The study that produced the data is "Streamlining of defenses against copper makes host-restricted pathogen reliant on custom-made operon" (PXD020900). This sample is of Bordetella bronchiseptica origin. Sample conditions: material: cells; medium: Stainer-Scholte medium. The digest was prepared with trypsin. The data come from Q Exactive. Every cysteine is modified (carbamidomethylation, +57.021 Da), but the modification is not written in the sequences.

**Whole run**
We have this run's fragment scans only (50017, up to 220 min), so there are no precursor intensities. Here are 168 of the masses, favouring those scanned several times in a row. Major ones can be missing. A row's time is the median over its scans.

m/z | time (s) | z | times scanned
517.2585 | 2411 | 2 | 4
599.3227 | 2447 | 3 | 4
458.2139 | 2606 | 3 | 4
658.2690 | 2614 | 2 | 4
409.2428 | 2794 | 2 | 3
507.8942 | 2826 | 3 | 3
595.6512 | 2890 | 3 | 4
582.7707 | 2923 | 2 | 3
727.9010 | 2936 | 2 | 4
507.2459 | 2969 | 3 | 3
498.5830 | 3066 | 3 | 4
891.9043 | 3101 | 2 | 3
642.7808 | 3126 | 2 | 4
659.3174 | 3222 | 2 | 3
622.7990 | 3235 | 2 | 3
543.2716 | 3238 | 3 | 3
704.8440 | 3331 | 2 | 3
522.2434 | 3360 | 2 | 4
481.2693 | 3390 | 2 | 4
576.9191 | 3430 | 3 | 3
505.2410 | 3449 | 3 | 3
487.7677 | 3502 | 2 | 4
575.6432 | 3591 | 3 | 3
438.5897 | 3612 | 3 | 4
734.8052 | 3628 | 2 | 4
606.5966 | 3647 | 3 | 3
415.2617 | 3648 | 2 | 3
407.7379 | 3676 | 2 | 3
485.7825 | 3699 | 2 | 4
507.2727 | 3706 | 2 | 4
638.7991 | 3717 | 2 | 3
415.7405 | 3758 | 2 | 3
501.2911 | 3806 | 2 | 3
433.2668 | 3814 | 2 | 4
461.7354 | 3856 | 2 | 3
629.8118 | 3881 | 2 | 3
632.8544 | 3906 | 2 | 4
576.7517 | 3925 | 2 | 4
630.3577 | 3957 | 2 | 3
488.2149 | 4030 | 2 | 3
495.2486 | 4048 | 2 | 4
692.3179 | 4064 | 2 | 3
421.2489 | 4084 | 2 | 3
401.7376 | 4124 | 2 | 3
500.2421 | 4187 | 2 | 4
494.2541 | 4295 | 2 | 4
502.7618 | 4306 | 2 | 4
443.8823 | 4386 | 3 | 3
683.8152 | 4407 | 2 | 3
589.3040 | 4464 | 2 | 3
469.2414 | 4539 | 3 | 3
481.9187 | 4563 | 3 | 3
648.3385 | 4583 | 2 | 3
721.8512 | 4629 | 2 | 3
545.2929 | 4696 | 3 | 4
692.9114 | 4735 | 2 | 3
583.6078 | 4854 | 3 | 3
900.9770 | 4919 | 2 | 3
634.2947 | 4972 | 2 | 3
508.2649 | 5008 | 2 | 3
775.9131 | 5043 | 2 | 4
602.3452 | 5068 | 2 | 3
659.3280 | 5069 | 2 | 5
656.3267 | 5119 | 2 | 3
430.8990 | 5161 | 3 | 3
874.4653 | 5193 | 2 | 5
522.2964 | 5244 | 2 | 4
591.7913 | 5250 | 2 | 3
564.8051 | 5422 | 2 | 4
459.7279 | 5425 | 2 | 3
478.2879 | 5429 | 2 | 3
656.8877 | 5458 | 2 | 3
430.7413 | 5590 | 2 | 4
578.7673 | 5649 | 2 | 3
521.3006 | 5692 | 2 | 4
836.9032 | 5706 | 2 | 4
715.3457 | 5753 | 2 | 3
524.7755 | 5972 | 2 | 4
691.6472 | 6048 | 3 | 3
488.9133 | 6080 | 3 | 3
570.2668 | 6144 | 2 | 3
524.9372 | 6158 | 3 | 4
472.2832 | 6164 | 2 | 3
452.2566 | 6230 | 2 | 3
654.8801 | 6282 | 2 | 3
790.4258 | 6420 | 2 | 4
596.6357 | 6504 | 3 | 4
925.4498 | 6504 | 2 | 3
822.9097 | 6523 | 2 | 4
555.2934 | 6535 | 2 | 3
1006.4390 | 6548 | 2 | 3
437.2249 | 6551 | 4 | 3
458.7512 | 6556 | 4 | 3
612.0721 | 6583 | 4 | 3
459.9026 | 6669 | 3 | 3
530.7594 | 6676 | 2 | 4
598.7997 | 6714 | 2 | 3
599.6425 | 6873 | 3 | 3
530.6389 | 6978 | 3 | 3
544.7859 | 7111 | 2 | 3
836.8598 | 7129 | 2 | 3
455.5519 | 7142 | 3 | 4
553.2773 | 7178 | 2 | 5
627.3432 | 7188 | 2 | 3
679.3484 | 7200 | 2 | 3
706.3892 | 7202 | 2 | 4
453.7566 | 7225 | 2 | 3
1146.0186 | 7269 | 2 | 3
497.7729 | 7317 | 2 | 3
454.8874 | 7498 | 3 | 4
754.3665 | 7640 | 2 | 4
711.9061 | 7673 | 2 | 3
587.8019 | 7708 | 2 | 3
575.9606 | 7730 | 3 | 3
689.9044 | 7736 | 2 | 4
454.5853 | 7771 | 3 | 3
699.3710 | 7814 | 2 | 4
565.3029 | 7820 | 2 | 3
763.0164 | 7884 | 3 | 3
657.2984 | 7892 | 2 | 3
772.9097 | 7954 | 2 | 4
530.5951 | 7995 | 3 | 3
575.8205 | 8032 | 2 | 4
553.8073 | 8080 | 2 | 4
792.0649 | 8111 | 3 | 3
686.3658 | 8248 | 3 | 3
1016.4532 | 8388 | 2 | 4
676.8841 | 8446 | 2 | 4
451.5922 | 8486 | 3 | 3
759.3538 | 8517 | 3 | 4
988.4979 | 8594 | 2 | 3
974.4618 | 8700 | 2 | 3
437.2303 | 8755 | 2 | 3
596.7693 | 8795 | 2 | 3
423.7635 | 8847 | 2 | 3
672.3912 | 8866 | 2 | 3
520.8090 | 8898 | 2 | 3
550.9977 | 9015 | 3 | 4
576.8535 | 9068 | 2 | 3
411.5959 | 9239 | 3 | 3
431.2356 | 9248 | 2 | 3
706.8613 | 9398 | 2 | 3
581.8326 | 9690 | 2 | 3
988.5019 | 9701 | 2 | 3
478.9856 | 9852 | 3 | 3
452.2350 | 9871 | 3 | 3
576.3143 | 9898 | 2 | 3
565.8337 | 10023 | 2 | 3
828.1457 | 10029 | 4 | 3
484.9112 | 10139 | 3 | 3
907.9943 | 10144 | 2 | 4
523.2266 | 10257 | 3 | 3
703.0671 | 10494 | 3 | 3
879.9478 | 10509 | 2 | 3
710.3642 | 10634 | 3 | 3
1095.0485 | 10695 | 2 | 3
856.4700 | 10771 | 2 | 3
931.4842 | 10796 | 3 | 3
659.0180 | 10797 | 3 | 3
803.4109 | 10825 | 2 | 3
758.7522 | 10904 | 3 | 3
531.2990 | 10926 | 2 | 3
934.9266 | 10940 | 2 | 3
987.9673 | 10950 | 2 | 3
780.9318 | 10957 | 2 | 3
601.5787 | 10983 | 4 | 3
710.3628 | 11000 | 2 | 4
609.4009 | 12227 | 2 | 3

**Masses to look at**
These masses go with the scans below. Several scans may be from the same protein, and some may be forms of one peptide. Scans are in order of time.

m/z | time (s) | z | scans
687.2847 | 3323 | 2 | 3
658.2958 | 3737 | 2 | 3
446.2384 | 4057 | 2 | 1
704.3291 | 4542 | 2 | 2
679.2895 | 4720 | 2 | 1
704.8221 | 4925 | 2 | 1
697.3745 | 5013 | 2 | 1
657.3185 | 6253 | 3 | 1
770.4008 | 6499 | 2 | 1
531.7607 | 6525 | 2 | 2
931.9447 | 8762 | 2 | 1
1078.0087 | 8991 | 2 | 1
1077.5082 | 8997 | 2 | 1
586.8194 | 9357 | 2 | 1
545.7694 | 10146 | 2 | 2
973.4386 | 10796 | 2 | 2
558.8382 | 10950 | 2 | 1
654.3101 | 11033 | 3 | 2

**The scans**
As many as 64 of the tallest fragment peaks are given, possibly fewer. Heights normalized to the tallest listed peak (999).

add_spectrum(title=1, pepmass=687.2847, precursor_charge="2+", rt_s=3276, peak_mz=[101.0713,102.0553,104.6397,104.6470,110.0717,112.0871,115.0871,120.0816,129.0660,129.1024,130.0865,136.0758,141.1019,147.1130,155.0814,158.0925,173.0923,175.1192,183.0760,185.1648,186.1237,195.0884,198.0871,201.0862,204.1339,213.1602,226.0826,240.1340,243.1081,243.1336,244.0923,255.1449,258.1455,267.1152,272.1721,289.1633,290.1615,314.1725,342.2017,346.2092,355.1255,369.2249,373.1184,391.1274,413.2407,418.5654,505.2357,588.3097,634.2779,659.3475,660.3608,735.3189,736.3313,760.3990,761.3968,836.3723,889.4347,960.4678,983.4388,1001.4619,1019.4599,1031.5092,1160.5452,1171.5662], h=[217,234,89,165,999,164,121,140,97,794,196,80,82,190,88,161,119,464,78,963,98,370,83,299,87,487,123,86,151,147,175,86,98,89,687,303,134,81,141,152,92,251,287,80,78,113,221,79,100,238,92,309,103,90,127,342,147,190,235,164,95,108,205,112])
Best hit: ENM[Oxidation]FTTESENR (confidence 99%)
Fragment assignments:
- 102.0553: a1
- 112.0871: imm(R-NH3)
- 120.0816: imm(F)
- 158.0925: y1-NH3
- 175.1192: y1
- 226.0826: b2-H2O
- 244.0923: b2
- 289.1633: y2
- 373.1184: b3-H2O
- 391.1274: b3
- 505.2357: y4
- 634.2779: y5
- 735.3189: y6
- 836.3723: y7
- 983.4388: y8
Looks chimeric with: VIEAAETANQAQK, 2+, precursor 686.86. Ions: y1 147.1130, b2 213.1602, b3 342.2017, y3 346.2092, b4 413.2407, y5 588.3097, y6 659.3475, y8 889.4347, y9 960.4678, y10 1031.5092, y11 1160.5452

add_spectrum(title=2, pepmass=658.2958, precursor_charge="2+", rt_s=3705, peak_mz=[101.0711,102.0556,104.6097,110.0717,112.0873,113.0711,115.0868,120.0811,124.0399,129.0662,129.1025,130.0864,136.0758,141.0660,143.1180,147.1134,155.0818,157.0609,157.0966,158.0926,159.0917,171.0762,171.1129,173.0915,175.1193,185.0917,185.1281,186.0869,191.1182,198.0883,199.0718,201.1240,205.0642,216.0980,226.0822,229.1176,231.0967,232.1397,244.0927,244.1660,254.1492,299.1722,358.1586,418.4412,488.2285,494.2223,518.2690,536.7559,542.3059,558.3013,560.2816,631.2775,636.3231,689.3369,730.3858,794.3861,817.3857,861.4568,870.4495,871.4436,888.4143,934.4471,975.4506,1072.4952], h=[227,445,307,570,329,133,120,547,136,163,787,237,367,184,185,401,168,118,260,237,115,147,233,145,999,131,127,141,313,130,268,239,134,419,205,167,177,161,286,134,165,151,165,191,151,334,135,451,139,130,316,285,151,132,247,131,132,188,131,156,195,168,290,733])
Best hit: NEPSGSLHGMMR (confidence 99%)
Fragment assignments:
- 102.0556: imm(E)
- 110.0717: imm(H)
- 112.0873: imm(R-NH3)
- 158.0926: y1-NH3
- 175.1193: y1
- 216.0980: a2
- 226.0822: b2-H2O
- 244.0927: b2
- 488.2285: y9++
- 494.2223: y4
- 536.7559: y10++
- 631.2775: y5
- 888.4143: y8
- 975.4506: y9
- 1072.4952: y10

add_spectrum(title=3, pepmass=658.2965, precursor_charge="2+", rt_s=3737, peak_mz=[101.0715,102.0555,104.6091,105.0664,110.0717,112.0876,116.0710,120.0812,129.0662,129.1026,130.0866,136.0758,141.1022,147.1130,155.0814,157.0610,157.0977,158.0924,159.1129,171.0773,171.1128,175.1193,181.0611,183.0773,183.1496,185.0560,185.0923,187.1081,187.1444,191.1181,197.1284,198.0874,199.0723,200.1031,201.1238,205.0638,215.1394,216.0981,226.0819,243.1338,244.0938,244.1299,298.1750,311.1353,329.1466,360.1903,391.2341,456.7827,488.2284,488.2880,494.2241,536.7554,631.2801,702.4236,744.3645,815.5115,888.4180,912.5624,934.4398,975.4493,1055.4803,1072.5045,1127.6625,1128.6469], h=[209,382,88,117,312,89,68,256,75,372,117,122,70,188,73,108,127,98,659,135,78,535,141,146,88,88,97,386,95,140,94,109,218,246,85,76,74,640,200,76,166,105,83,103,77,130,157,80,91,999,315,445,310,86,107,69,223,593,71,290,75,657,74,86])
The same precursor as scan 2. Shared peaks include scan 2's y1, y4, y5, y8, y9, y9++, y10 and y10++.
Best hit: NEPSGSLHGMMR (confidence 99%)
Fragment assignments:
- 102.0555: imm(E)
- 110.0717: imm(H)
- 112.0876: imm(R-NH3)
- 158.0924: y1-NH3
- 175.1193: y1
- 216.0981: a2
- 226.0819: b2-H2O
- 244.0938: b2
- 329.1466: internal PSGS
- 488.2284: y9++
- 494.2241: y4
- 536.7554: y10++
- 631.2801: y5
- 744.3645: y6
- 888.4180: y8
- 975.4493: y9
- 1055.4803: y10-NH3
- 1072.5045: y10

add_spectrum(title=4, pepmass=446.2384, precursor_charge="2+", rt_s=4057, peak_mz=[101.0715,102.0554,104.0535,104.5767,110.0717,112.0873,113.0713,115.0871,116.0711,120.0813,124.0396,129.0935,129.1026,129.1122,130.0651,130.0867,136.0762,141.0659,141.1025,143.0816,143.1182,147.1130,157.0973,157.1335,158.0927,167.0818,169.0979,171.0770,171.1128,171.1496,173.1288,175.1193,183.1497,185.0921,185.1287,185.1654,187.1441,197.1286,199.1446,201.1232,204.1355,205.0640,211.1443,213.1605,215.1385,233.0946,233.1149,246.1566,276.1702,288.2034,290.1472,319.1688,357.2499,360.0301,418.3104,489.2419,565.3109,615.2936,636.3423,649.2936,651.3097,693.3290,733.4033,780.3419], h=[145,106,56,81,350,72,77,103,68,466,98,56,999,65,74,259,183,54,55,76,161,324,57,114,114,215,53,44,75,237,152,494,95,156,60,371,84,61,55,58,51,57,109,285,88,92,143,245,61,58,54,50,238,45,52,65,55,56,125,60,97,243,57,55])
Best hit: VVGFQDAR (confidence 98%)
Fragment assignments:
- 101.0715: imm(Q)
- 112.0873: imm(R-NH3)
- 120.0813: imm(F)
- 129.1122: imm(R)
- 158.0927: y1-NH3
- 171.1496: a2
- 175.1193: y1
- 199.1446: b2
- 246.1566: y2
- 489.2419: y4
- 693.3290: y6

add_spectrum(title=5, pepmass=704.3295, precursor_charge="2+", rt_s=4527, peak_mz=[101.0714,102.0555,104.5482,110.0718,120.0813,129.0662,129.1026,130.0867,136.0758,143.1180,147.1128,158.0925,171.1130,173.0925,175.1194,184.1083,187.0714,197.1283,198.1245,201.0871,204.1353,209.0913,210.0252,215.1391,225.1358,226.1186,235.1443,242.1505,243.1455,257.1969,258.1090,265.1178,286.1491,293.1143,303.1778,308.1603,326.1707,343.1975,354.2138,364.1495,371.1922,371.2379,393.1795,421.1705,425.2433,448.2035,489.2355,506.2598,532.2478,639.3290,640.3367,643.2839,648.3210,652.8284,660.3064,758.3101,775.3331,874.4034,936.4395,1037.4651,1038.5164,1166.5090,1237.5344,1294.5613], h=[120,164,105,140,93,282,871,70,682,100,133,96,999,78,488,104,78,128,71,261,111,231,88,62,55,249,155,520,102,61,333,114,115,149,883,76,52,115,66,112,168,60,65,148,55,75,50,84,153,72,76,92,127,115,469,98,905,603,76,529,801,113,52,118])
Best hit: LGAEYVDQNDQR (confidence 99%)
Fragment assignments:
- 101.0714: imm(Q)
- 102.0555: imm(E)
- 129.0662: internal GA
- 136.0758: imm(Y)
- 143.1180: a2
- 158.0925: y1-NH3
- 171.1130: b2
- 173.0925: internal AE-CO
- 175.1194: y1
- 201.0871: internal AE
- 242.1505: b3
- 258.1090: internal GAE
- 265.1178: internal EY-CO
- 286.1491: y2-NH3
- 293.1143: internal EY
- 303.1778: y2
- 343.1975: a4
- 364.1495: internal AEY
- 371.1922: b4
- 421.1705: internal GAEY
- 532.2478: y4
- 643.2839: y5-NH3
- 660.3064: y5
- 758.3101: y6-NH3
- 775.3331: y6
- 874.4034: y7
- 1037.4651: y8
- 1166.5090: y9
- 1237.5344: y10
- 1294.5613: y11

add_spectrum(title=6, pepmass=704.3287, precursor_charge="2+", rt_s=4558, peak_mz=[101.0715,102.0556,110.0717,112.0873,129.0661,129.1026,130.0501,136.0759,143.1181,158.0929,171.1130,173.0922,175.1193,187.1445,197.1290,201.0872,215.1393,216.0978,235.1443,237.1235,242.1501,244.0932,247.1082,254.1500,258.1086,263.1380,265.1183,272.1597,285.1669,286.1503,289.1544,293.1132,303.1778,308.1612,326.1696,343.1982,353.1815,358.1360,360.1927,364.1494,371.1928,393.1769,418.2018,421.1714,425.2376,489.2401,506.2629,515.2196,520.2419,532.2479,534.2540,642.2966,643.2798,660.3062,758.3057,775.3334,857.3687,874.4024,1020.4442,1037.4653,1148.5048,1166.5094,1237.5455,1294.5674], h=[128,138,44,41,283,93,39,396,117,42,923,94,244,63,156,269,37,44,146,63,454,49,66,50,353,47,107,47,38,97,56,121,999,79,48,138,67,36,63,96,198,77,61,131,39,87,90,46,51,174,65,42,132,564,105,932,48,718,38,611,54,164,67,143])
Same precursor as scan 5. The peaks in common include scan 5's y4, y5, y6, y7, y8, y9, y10 and y11.
Best hit: LGAEYVDQNDQR (confidence 99%)
Fragment assignments:
- 101.0715: imm(Q)
- 102.0556: imm(E)
- 112.0873: imm(R-NH3)
- 129.0661: internal GA
- 136.0759: imm(Y)
- 143.1181: a2
- 158.0929: y1-NH3
- 171.1130: b2
- 173.0922: internal AE-CO
- 175.1193: y1
- 201.0872: internal AE
- 216.0978: internal DQ-CO
- 235.1443: internal YV-CO
- 242.1501: b3
- 244.0932: internal DQ
- 258.1086: internal GAE
- 263.1380: internal YV
- 265.1183: internal EY-CO
- 285.1669: y2-H2O
- 286.1503: y2-NH3
- 293.1132: internal EY
- 303.1778: y2
- 343.1982: a4
- 353.1815: b4-H2O
- 358.1360: internal DQN
- 364.1494: internal AEY
- 371.1928: b4
- 418.2018: y3
- 421.1714: internal GAEY
- 506.2629: a5
- 515.2196: y4-NH3
- 532.2479: y4
- 534.2540: b5
- 642.2966: y5-H2O
- 643.2798: y5-NH3
- 660.3062: y5
- 758.3057: y6-NH3
- 775.3334: y6
- 857.3687: y7-NH3
- 874.4024: y7
- 1020.4442: y8-NH3
- 1037.4653: y8
- 1148.5048: y9-H2O
- 1166.5094: y9
- 1237.5455: y10
- 1294.5674: y11

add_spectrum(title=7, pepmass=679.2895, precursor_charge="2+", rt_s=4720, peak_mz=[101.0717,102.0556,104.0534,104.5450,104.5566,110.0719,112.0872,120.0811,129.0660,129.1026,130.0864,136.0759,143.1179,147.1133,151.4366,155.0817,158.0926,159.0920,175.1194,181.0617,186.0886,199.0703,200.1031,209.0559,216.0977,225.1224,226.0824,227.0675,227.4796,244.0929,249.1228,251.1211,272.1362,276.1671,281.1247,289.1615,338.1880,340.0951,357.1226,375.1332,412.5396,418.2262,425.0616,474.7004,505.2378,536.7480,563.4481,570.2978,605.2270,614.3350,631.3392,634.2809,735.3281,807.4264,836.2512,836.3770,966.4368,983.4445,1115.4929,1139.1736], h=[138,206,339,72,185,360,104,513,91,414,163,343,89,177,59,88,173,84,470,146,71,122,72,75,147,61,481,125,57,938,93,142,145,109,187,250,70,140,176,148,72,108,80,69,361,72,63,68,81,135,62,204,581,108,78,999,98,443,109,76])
Relative to scan 1, this peptide measures about 15.99 Da lighter. The peaks in common include that scan's b2, y1, y2, y4, y5, y6, y7 and y8. Moved by the same mass: scan 1's b3 to 375.1332.
Best hit: ENMFTTESENR (confidence 99%)
Fragment assignments:
- 102.0556: a1
- 104.0534: imm(M)
- 112.0872: imm(R-NH3)
- 120.0811: imm(F)
- 158.0926: y1-NH3
- 175.1194: y1
- 216.0977: a2
- 226.0824: b2-H2O
- 227.0675: b2-NH3
- 244.0929: b2
- 249.1228: internal FT
- 272.1362: y2-NH3
- 289.1615: y2
- 357.1226: b3-H2O
- 375.1332: b3
- 505.2378: y4
- 634.2809: y5
- 735.3281: y6
- 836.3770: y7
- 983.4445: y8

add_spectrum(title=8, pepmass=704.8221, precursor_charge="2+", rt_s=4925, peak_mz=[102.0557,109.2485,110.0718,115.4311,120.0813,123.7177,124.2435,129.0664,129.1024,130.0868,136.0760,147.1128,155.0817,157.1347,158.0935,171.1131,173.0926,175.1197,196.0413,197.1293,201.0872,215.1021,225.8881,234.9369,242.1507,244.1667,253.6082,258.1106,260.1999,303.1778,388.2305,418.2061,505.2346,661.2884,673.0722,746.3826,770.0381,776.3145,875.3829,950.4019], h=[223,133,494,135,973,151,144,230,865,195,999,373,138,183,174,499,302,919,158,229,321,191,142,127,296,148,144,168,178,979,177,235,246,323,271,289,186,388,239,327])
Relative to scan 5, this peptide measures about 0.99 Da heavier. Recurring here: that scan's b2, b3, y1 and y2. Shifted by that mass: that scan's y5 to 661.2884, y6 to 776.3145, y7 to 875.3829.
Best hit: LGAEYVDQN[Deamidated]DQR (confidence 85%) / LGAEYVDQ[Deamidated]NDQR (confidence 15%)
Localization is not certain.
Fragment assignments (best match):
- 102.0557: imm(E)
- 136.0760: imm(Y)
- 158.0935: y1-NH3
- 171.1131: b2
- 175.1197: y1
- 242.1507: b3
- 258.1106: internal GAE
- 303.1778: y2
- 418.2061: y3
- 661.2884: y5
- 776.3145: y6
- 875.3829: y7

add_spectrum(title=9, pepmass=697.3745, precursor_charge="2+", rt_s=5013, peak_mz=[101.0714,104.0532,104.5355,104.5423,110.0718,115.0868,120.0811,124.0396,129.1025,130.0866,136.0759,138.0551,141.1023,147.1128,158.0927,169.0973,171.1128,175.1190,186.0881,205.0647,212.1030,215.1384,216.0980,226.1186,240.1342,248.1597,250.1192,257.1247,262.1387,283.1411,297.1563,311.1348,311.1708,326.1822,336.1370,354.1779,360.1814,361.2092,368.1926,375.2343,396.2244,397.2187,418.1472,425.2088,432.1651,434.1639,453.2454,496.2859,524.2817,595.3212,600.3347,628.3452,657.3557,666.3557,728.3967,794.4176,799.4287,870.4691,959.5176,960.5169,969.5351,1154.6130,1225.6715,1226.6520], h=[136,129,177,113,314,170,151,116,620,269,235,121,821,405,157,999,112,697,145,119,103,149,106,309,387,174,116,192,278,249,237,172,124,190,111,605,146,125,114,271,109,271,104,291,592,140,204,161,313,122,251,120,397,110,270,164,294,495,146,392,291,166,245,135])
Best hit: APAGGAVAAAGPAAVDK (confidence 98%)
Fragment assignments:
- 129.1025: y1-H2O
- 130.0866: y1-NH3
- 141.1023: a2
- 147.1128: y1
- 169.0973: b2
- 171.1128: internal AV
- 186.0881: internal AGG
- 226.1186: internal PAG
- 240.1342: b3
- 257.1247: internal AGGA
- 262.1387: y2
- 283.1411: internal PAGG
- 297.1563: b4
- 326.1822: a5
- 354.1779: b5
- 361.2092: y3
- 397.2187: a6
- 425.2088: b6
- 453.2454: internal PAGGAV
- 496.2859: a7
- 524.2817: b7
- 595.3212: b8
- 600.3347: y6
- 657.3557: y7
- 666.3557: b9
- 728.3967: y8
- 794.4176: b11
- 799.4287: y9
- 870.4691: y10
- 969.5351: y11
- 1154.6130: y14

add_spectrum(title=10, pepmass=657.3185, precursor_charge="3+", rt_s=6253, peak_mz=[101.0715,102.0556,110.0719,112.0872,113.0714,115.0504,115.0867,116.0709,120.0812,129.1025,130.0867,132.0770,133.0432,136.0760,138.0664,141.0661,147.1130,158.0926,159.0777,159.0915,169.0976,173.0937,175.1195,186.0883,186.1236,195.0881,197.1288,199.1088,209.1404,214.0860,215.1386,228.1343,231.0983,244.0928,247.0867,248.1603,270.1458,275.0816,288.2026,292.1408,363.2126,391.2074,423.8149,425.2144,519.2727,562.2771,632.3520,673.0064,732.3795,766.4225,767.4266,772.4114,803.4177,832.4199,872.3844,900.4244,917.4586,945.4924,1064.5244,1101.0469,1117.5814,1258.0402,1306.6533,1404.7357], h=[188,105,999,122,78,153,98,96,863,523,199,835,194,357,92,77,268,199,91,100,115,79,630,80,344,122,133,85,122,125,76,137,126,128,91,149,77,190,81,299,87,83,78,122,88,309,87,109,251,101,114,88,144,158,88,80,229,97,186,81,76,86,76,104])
Best hit: NCPGHVQIFNAGLHSYR (confidence 99%)
Fragment assignments:
- 101.0715: imm(Q)
- 110.0719: imm(H)
- 112.0872: imm(R-NH3)
- 120.0812: imm(F)
- 133.0432: imm(C(cam))
- 136.0760: imm(Y)
- 158.0926: y1-NH3
- 175.1195: y1
- 186.0883: internal NA
- 195.0881: internal GH
- 228.1343: internal VQ
- 247.0867: a2
- 275.0816: b2
- 292.1408: internal PGH
- 391.2074: internal PGHV
- 425.2144: y3
- 562.2771: y4
- 632.3520: internal PGHVQI
- 732.3795: y6
- 803.4177: y7
- 900.4244: y8-NH3
- 917.4586: y8
- 1064.5244: y9
- 1404.7357: y12

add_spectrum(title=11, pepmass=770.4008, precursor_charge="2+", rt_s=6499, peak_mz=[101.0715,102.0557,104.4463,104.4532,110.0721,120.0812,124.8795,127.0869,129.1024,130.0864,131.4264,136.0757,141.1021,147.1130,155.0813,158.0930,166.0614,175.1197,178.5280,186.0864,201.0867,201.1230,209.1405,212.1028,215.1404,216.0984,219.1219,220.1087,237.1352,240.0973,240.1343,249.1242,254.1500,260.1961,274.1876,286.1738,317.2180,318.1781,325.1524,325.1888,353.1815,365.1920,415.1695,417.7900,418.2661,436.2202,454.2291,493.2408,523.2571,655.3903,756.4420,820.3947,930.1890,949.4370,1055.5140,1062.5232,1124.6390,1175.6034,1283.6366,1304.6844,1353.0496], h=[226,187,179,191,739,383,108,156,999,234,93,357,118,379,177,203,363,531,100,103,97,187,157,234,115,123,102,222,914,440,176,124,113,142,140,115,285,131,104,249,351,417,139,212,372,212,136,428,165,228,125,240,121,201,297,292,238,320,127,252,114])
Best hit: VHQILEGTNEIMR (confidence 99%)
Fragment assignments:
- 101.0715: imm(Q)
- 102.0557: imm(E)
- 110.0721: imm(H)
- 158.0930: y1-NH3
- 175.1197: y1
- 209.1405: a2
- 219.1219: b2-H2O
- 237.1352: b2
- 365.1920: b3
- 523.2571: y9-NH3++
- 820.3947: y7
- 949.4370: y8
- 1062.5232: y9
- 1175.6034: y10

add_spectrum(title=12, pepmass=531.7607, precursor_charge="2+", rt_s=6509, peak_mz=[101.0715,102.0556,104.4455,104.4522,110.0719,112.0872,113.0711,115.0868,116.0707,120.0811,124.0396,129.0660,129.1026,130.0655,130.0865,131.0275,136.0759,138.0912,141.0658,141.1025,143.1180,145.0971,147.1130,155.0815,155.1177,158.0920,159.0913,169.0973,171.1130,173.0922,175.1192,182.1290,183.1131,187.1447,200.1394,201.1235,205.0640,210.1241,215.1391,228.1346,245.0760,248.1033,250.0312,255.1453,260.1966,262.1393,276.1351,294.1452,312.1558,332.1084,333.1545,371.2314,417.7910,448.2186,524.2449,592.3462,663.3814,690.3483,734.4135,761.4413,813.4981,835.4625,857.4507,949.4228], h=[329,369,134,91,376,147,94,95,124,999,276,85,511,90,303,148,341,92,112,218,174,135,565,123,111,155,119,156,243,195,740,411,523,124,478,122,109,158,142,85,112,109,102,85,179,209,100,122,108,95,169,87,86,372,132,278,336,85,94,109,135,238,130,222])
Best hit: IGSDEIWDK (confidence 90%)
Fragment assignments:
- 102.0556: imm(E)
- 129.1026: y1-H2O
- 130.0865: y1-NH3
- 143.1180: a2
- 147.1130: y1
- 159.0913: imm(W)
- 171.1130: b2
- 262.1393: y2
- 448.2186: y3
- 690.3483: y5
- 949.4228: y8

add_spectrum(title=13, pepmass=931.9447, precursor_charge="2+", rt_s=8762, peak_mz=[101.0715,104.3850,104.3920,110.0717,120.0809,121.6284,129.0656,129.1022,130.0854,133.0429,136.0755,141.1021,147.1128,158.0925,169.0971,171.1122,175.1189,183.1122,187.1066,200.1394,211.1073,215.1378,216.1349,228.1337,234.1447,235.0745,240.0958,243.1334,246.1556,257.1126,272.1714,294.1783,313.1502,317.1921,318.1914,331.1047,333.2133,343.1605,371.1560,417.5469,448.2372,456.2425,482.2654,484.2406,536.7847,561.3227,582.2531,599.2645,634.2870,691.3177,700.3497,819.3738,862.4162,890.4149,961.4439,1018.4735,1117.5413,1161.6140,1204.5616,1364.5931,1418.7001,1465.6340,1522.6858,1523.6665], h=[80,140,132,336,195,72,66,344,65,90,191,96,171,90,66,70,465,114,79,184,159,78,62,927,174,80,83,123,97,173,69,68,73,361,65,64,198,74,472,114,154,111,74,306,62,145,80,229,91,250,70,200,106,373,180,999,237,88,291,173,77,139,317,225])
Best hit: INIGTCSVGAAQGAMDAAR (confidence 99%)
Fragment assignments:
- 101.0715: imm(Q)
- 129.0656: internal GA
- 133.0429: imm(C(cam))
- 158.0925: y1-NH3
- 169.0971: internal SV-H2O
- 171.1122: internal IG
- 175.1189: y1
- 187.1066: internal SV
- 200.1394: a2
- 211.1073: b2-NH3
- 228.1337: b2
- 246.1556: y2
- 317.1921: y3
- 482.2654: b5-NH3
- 634.2870: y6
- 691.3177: y7
- 819.3738: y8
- 890.4149: y9
- 961.4439: y10
- 1018.4735: y11
- 1117.5413: y12
- 1204.5616: y13
- 1364.5931: y14
- 1465.6340: y15
- 1522.6858: y16

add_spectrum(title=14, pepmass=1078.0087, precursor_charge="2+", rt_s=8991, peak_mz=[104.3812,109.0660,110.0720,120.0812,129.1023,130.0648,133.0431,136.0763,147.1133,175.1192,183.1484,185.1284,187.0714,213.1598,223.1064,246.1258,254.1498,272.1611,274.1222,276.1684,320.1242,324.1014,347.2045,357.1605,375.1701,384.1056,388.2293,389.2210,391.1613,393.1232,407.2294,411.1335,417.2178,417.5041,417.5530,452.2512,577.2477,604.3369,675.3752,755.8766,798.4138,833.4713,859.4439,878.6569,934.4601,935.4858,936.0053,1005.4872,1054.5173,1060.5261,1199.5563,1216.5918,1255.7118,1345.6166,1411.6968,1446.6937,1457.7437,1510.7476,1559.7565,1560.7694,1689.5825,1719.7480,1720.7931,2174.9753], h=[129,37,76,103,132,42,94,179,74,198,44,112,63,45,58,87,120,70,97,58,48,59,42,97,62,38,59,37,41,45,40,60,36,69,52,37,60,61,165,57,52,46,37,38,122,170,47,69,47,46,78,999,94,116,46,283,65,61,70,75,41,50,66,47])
Best hit: LASYCLTEPNAGSDAGSLATR with an M+1 precursor (confidence 99%)
Fragment assignments:
- 133.0431: imm(C(cam))
- 136.0763: imm(Y)
- 175.1192: y1
- 185.1284: b2
- 187.0714: internal DA
- 246.1258: internal CL-CO
- 254.1498: b3-H2O
- 272.1611: b3
- 274.1222: internal CL
- 276.1684: y2
- 324.1014: internal YC
- 347.2045: y3
- 357.1605: internal CLT-H2O
- 375.1701: internal CLT
- 393.1232: internal SYC-H2O
- 411.1335: internal SYC
- 417.2178: b4-H2O
- 577.2477: b5-H2O
- 604.3369: y6
- 675.3752: y7
- 859.4439: y9-H2O
- 934.4601: y10
- 1005.4872: y11
- 1199.5563: y13-NH3
- 1216.5918: y13
- 1345.6166: y14
- 1446.6937: y15
- 1559.7565: y16
- 1560.7694: y16 M+1

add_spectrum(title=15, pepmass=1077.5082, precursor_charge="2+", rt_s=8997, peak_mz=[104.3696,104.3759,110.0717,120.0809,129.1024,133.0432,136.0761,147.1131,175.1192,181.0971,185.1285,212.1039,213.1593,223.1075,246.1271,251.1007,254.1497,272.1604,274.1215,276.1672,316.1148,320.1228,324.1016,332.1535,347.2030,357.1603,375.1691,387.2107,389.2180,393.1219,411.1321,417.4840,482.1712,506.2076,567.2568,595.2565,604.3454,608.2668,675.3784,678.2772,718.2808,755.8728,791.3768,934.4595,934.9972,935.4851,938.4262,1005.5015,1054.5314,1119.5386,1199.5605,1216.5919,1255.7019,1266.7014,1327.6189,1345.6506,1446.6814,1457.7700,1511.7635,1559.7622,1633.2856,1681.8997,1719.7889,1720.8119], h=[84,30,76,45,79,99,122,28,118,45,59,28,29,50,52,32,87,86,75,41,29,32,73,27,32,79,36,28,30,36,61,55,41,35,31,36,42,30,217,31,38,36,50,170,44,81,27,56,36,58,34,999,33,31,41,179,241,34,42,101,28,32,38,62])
Best hit: LASYCLTEPNAGSDAGSLATR (confidence 99%)
Fragment assignments:
- 133.0432: imm(C(cam))
- 136.0761: imm(Y)
- 175.1192: y1
- 185.1285: b2
- 212.1039: internal PN
- 223.1075: internal SY-CO
- 246.1271: internal CL-CO
- 251.1007: internal SY
- 254.1497: b3-H2O
- 272.1604: b3
- 274.1215: internal CL
- 276.1672: y2
- 324.1016: internal YC
- 347.2030: y3
- 357.1603: internal CLT-H2O
- 375.1691: internal CLT
- 393.1219: internal SYC-H2O
- 411.1321: internal SYC
- 482.1712: internal ASYC
- 567.2568: a5
- 595.2565: b5
- 604.3454: y6
- 675.3784: y7
- 791.3768: b7-H2O
- 934.4595: y10
- 938.4262: b8
- 1005.5015: y11
- 1119.5386: y12
- 1199.5605: y13-NH3
- 1216.5919: y13
- 1327.6189: y14-H2O
- 1345.6506: y14
- 1446.6814: y15
- 1559.7622: y16
- 1719.7889: y17

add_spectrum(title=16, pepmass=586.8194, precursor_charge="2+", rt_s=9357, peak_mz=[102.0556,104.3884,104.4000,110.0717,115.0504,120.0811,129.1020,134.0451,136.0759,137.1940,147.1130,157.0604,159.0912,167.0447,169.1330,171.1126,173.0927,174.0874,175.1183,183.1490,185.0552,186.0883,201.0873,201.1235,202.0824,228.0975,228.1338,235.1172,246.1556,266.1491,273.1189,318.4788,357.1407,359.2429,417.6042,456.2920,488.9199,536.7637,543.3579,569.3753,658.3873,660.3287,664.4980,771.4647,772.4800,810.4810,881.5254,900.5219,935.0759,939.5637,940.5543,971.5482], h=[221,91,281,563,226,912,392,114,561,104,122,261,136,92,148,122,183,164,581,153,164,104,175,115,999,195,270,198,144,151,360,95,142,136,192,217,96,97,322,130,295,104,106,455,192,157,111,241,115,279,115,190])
Best hit: SNAELDALLAR (confidence 99%)
Fragment assignments:
- 102.0556: imm(E)
- 174.0874: a2
- 175.1183: y1
- 185.0552: b2-NH3
- 202.0824: b2
- 246.1556: y2
- 273.1189: b3
- 359.2429: y3
- 543.3579: y5
- 658.3873: y6
- 771.4647: y7
- 900.5219: y8
- 971.5482: y9

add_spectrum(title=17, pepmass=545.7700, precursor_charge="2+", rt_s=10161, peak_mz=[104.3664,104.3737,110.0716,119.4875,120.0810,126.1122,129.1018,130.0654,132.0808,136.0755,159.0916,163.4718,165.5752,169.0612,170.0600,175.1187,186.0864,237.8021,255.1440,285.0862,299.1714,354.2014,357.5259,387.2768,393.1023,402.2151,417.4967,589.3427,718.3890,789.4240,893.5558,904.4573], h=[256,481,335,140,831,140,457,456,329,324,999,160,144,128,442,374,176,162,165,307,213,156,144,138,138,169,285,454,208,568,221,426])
Best hit: WDAEGIFPR (confidence 99%)
Fragment assignments:
- 120.0810: imm(F)
- 159.0916: imm(W)
- 175.1187: y1
- 255.1440: y2-NH3
- 402.2151: y3-NH3
- 589.3427: y5
- 718.3890: y6
- 789.4240: y7
- 904.4573: y8

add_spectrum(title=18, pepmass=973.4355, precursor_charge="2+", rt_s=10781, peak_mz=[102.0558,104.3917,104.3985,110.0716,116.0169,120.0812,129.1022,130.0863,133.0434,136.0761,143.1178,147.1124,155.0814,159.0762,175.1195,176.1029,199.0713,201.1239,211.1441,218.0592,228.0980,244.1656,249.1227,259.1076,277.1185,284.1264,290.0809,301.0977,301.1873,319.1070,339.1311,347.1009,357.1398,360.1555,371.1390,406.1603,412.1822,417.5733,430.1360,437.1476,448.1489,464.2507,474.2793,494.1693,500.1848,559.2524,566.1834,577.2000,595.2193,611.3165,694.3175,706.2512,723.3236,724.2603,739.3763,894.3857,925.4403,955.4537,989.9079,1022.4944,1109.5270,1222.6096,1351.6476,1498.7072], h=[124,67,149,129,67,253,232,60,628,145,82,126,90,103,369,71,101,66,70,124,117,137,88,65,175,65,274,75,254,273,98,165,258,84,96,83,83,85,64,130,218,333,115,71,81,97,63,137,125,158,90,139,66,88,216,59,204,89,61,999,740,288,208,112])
Best hit: TGCEFEISPGEGAFYGPK (confidence 99%)
Fragment assignments:
- 102.0558: imm(E)
- 120.0812: imm(F)
- 129.1022: y1-H2O
- 130.0863: y1-NH3
- 133.0434: imm(C(cam))
- 136.0761: imm(Y)
- 147.1124: y1
- 155.0814: internal PG
- 159.0762: b2
- 201.1239: internal IS
- 218.0592: internal GC
- 244.1656: y2
- 249.1227: internal EF-CO
- 259.1076: internal EF-H2O
- 277.1185: internal EF
- 284.1264: internal PGE
- 290.0809: internal CE
- 301.0977: b3-H2O
- 301.1873: y3
- 319.1070: b3
- 347.1009: internal GCE
- 406.1603: internal EFE
- 412.1822: internal PGEGA
- 430.1360: b4-H2O
- 437.1476: internal CEF
- 448.1489: b4
- 464.2507: y4
- 494.1693: internal GCEF
- 559.2524: internal PGEGAF
- 595.2193: b5
- 611.3165: y5
- 706.2512: b6-H2O
- 724.2603: b6
- 739.3763: y7
- 925.4403: y9
- 1022.4944: y10
- 1109.5270: y11
- 1222.6096: y12
- 1351.6476: y13
- 1498.7072: y14

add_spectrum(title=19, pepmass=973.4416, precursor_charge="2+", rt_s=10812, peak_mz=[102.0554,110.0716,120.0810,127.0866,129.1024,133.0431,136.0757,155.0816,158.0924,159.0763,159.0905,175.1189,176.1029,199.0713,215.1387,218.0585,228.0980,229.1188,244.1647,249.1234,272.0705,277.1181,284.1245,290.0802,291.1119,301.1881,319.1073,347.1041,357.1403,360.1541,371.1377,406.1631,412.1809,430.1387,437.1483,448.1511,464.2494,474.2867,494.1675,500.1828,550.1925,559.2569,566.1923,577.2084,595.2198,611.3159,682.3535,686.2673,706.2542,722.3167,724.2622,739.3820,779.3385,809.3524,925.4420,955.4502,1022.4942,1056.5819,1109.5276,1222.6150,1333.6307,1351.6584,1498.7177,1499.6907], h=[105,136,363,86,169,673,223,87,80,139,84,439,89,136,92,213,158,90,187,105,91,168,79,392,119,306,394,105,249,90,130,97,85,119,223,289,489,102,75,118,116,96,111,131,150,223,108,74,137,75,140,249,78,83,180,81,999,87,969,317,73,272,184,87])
Same precursor as scan 18. The peaks in common include scan 18's y5, y7, y9, y10, y11, y12, y13 and y14.
Best hit: TGCEFEISPGEGAFYGPK (confidence 90%)
Fragment assignments:
- 102.0554: imm(E)
- 120.0810: imm(F)
- 127.0866: internal PG-CO
- 129.1024: y1-H2O
- 133.0431: imm(C(cam))
- 136.0757: imm(Y)
- 155.0816: internal PG
- 159.0763: b2
- 218.0585: internal GC
- 244.1647: y2
- 249.1234: internal EF-CO
- 272.0705: internal CE-H2O
- 277.1181: internal EF
- 284.1245: internal PGE
- 290.0802: internal CE
- 291.1119: a3
- 301.1881: y3
- 319.1073: b3
- 347.1041: internal GCE
- 406.1631: internal EFE
- 412.1809: internal PGEGA
- 430.1387: b4-H2O
- 437.1483: internal CEF
- 448.1511: b4
- 464.2494: y4
- 494.1675: internal GCEF
- 566.1923: internal CEFE
- 577.2084: b5-H2O
- 595.2198: b5
- 611.3159: y5
- 682.3535: y6
- 706.2542: b6-H2O
- 724.2622: b6
- 739.3820: y7
- 925.4420: y9
- 1022.4942: y10
- 1109.5276: y11
- 1222.6150: y12
- 1333.6307: y13-H2O
- 1351.6584: y13
- 1498.7177: y14

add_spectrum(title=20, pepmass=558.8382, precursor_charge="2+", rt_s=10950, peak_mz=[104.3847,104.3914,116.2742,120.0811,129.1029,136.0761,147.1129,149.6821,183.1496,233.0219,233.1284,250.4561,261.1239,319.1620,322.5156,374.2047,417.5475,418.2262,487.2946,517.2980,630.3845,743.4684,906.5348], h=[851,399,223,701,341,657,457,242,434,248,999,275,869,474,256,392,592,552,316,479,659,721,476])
Best hit: IPYLLVVGDK (confidence 99%)
Fragment assignments:
- 129.1029: y1-H2O
- 136.0761: imm(Y)
- 147.1129: y1
- 183.1496: a2
- 233.1284: internal PY-CO
- 261.1239: internal PY
- 319.1620: y3
- 374.2047: b3
- 418.2262: y4
- 487.2946: b4
- 517.2980: y5
- 630.3845: y6
- 743.4684: y7
- 906.5348: y8

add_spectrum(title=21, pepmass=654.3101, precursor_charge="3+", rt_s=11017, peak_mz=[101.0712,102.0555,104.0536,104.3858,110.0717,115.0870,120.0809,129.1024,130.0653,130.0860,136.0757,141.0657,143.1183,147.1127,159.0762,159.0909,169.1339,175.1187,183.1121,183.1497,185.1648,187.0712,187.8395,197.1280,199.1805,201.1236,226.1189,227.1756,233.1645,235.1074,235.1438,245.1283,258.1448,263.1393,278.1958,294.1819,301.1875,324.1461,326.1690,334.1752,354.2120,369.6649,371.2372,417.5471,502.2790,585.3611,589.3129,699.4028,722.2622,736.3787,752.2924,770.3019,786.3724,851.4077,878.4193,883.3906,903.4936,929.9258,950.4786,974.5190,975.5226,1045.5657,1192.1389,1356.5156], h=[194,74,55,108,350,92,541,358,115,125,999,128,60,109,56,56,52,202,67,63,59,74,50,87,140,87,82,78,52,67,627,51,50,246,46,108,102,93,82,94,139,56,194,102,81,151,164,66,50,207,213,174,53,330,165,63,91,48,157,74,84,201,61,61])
Best hit: HWQCGTIQVDFSMPVR (confidence 99%)
Fragment assignments:
- 101.0712: imm(Q)
- 104.0536: imm(M)
- 110.0717: imm(H)
- 120.0809: imm(F)
- 159.0909: imm(W)
- 175.1187: y1
- 324.1461: b2
- 354.2120: y3-NH3
- 371.2372: y3
- 502.2790: y4
- 589.3129: y5
- 736.3787: y6
- 752.2924: b6-H2O
- 770.3019: b6
- 851.4077: y7
- 883.3906: b7
- 950.4786: y8

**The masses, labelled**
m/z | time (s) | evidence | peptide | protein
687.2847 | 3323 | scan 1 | ENM[Oxidation]FTTESENR | thrS
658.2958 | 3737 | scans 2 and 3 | NEPSGSLHGMMR | thrS
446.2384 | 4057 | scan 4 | VVGFQDAR | dsbD
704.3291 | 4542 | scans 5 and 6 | LGAEYVDQNDQR | thrS
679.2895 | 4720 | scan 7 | ENMFTTESENR | thrS
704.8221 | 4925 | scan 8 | LGAEYVDQN[Deamidated]DQR (site uncertain) | thrS
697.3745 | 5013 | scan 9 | APAGGAVAAAGPAAVDK | dsbD
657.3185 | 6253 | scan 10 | NCPGHVQIFNAGLHSYR | thrS
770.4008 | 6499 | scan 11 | VHQILEGTNEIMR | Acyl-CoA dehydrogenase (A0ABR4RH02)
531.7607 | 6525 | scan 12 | IGSDEIWDK | thrS
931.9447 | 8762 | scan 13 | INIGTCSVGAAQGAMDAAR | Acyl-CoA dehydrogenase (A0ABR4RH02)
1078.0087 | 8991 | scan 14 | LASYCLTEPNAGSDAGSLATR with an M+1 precursor | Acyl-CoA dehydrogenase (A0ABR4RH02)
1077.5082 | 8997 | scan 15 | LASYCLTEPNAGSDAGSLATR | Acyl-CoA dehydrogenase (A0ABR4RH02)
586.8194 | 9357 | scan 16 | SNAELDALLAR | dsbD
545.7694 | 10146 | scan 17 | WDAEGIFPR | Acyl-CoA dehydrogenase (A0ABR4RH02)
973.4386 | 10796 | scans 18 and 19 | TGCEFEISPGEGAFYGPK | thrS
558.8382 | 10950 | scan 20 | IPYLLVVGDK | thrS
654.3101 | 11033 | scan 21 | HWQCGTIQVDFSMPVR | thrS

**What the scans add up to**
- Scans 1, 2, 3, 5, 6, 7, 8, 10, 12, 18, 19, 20 and 21: 8 peptides of Threonine--tRNA ligase (thrS, Q7WKF7). These scans cover residues 319-329, 337-353, 368-379, 432-440, 452-469, 481-508 and 594-603 of its 649 residues.
- Scans 4, 9 and 16: 3 peptides of Thiol:disulfide interchange protein DsbD (dsbD, A0A0H3LL09). These scans cover residues 500-516, 524-534 and 615-622 of its 645 residues.
- Scans 11, 13, 14, 15 and 17: 4 peptides of Acyl-CoA dehydrogenase (L490_2433, A0ABR4RH02). These scans cover residues 31-39, 119-139, 242-260 and 357-369 of its 384 residues.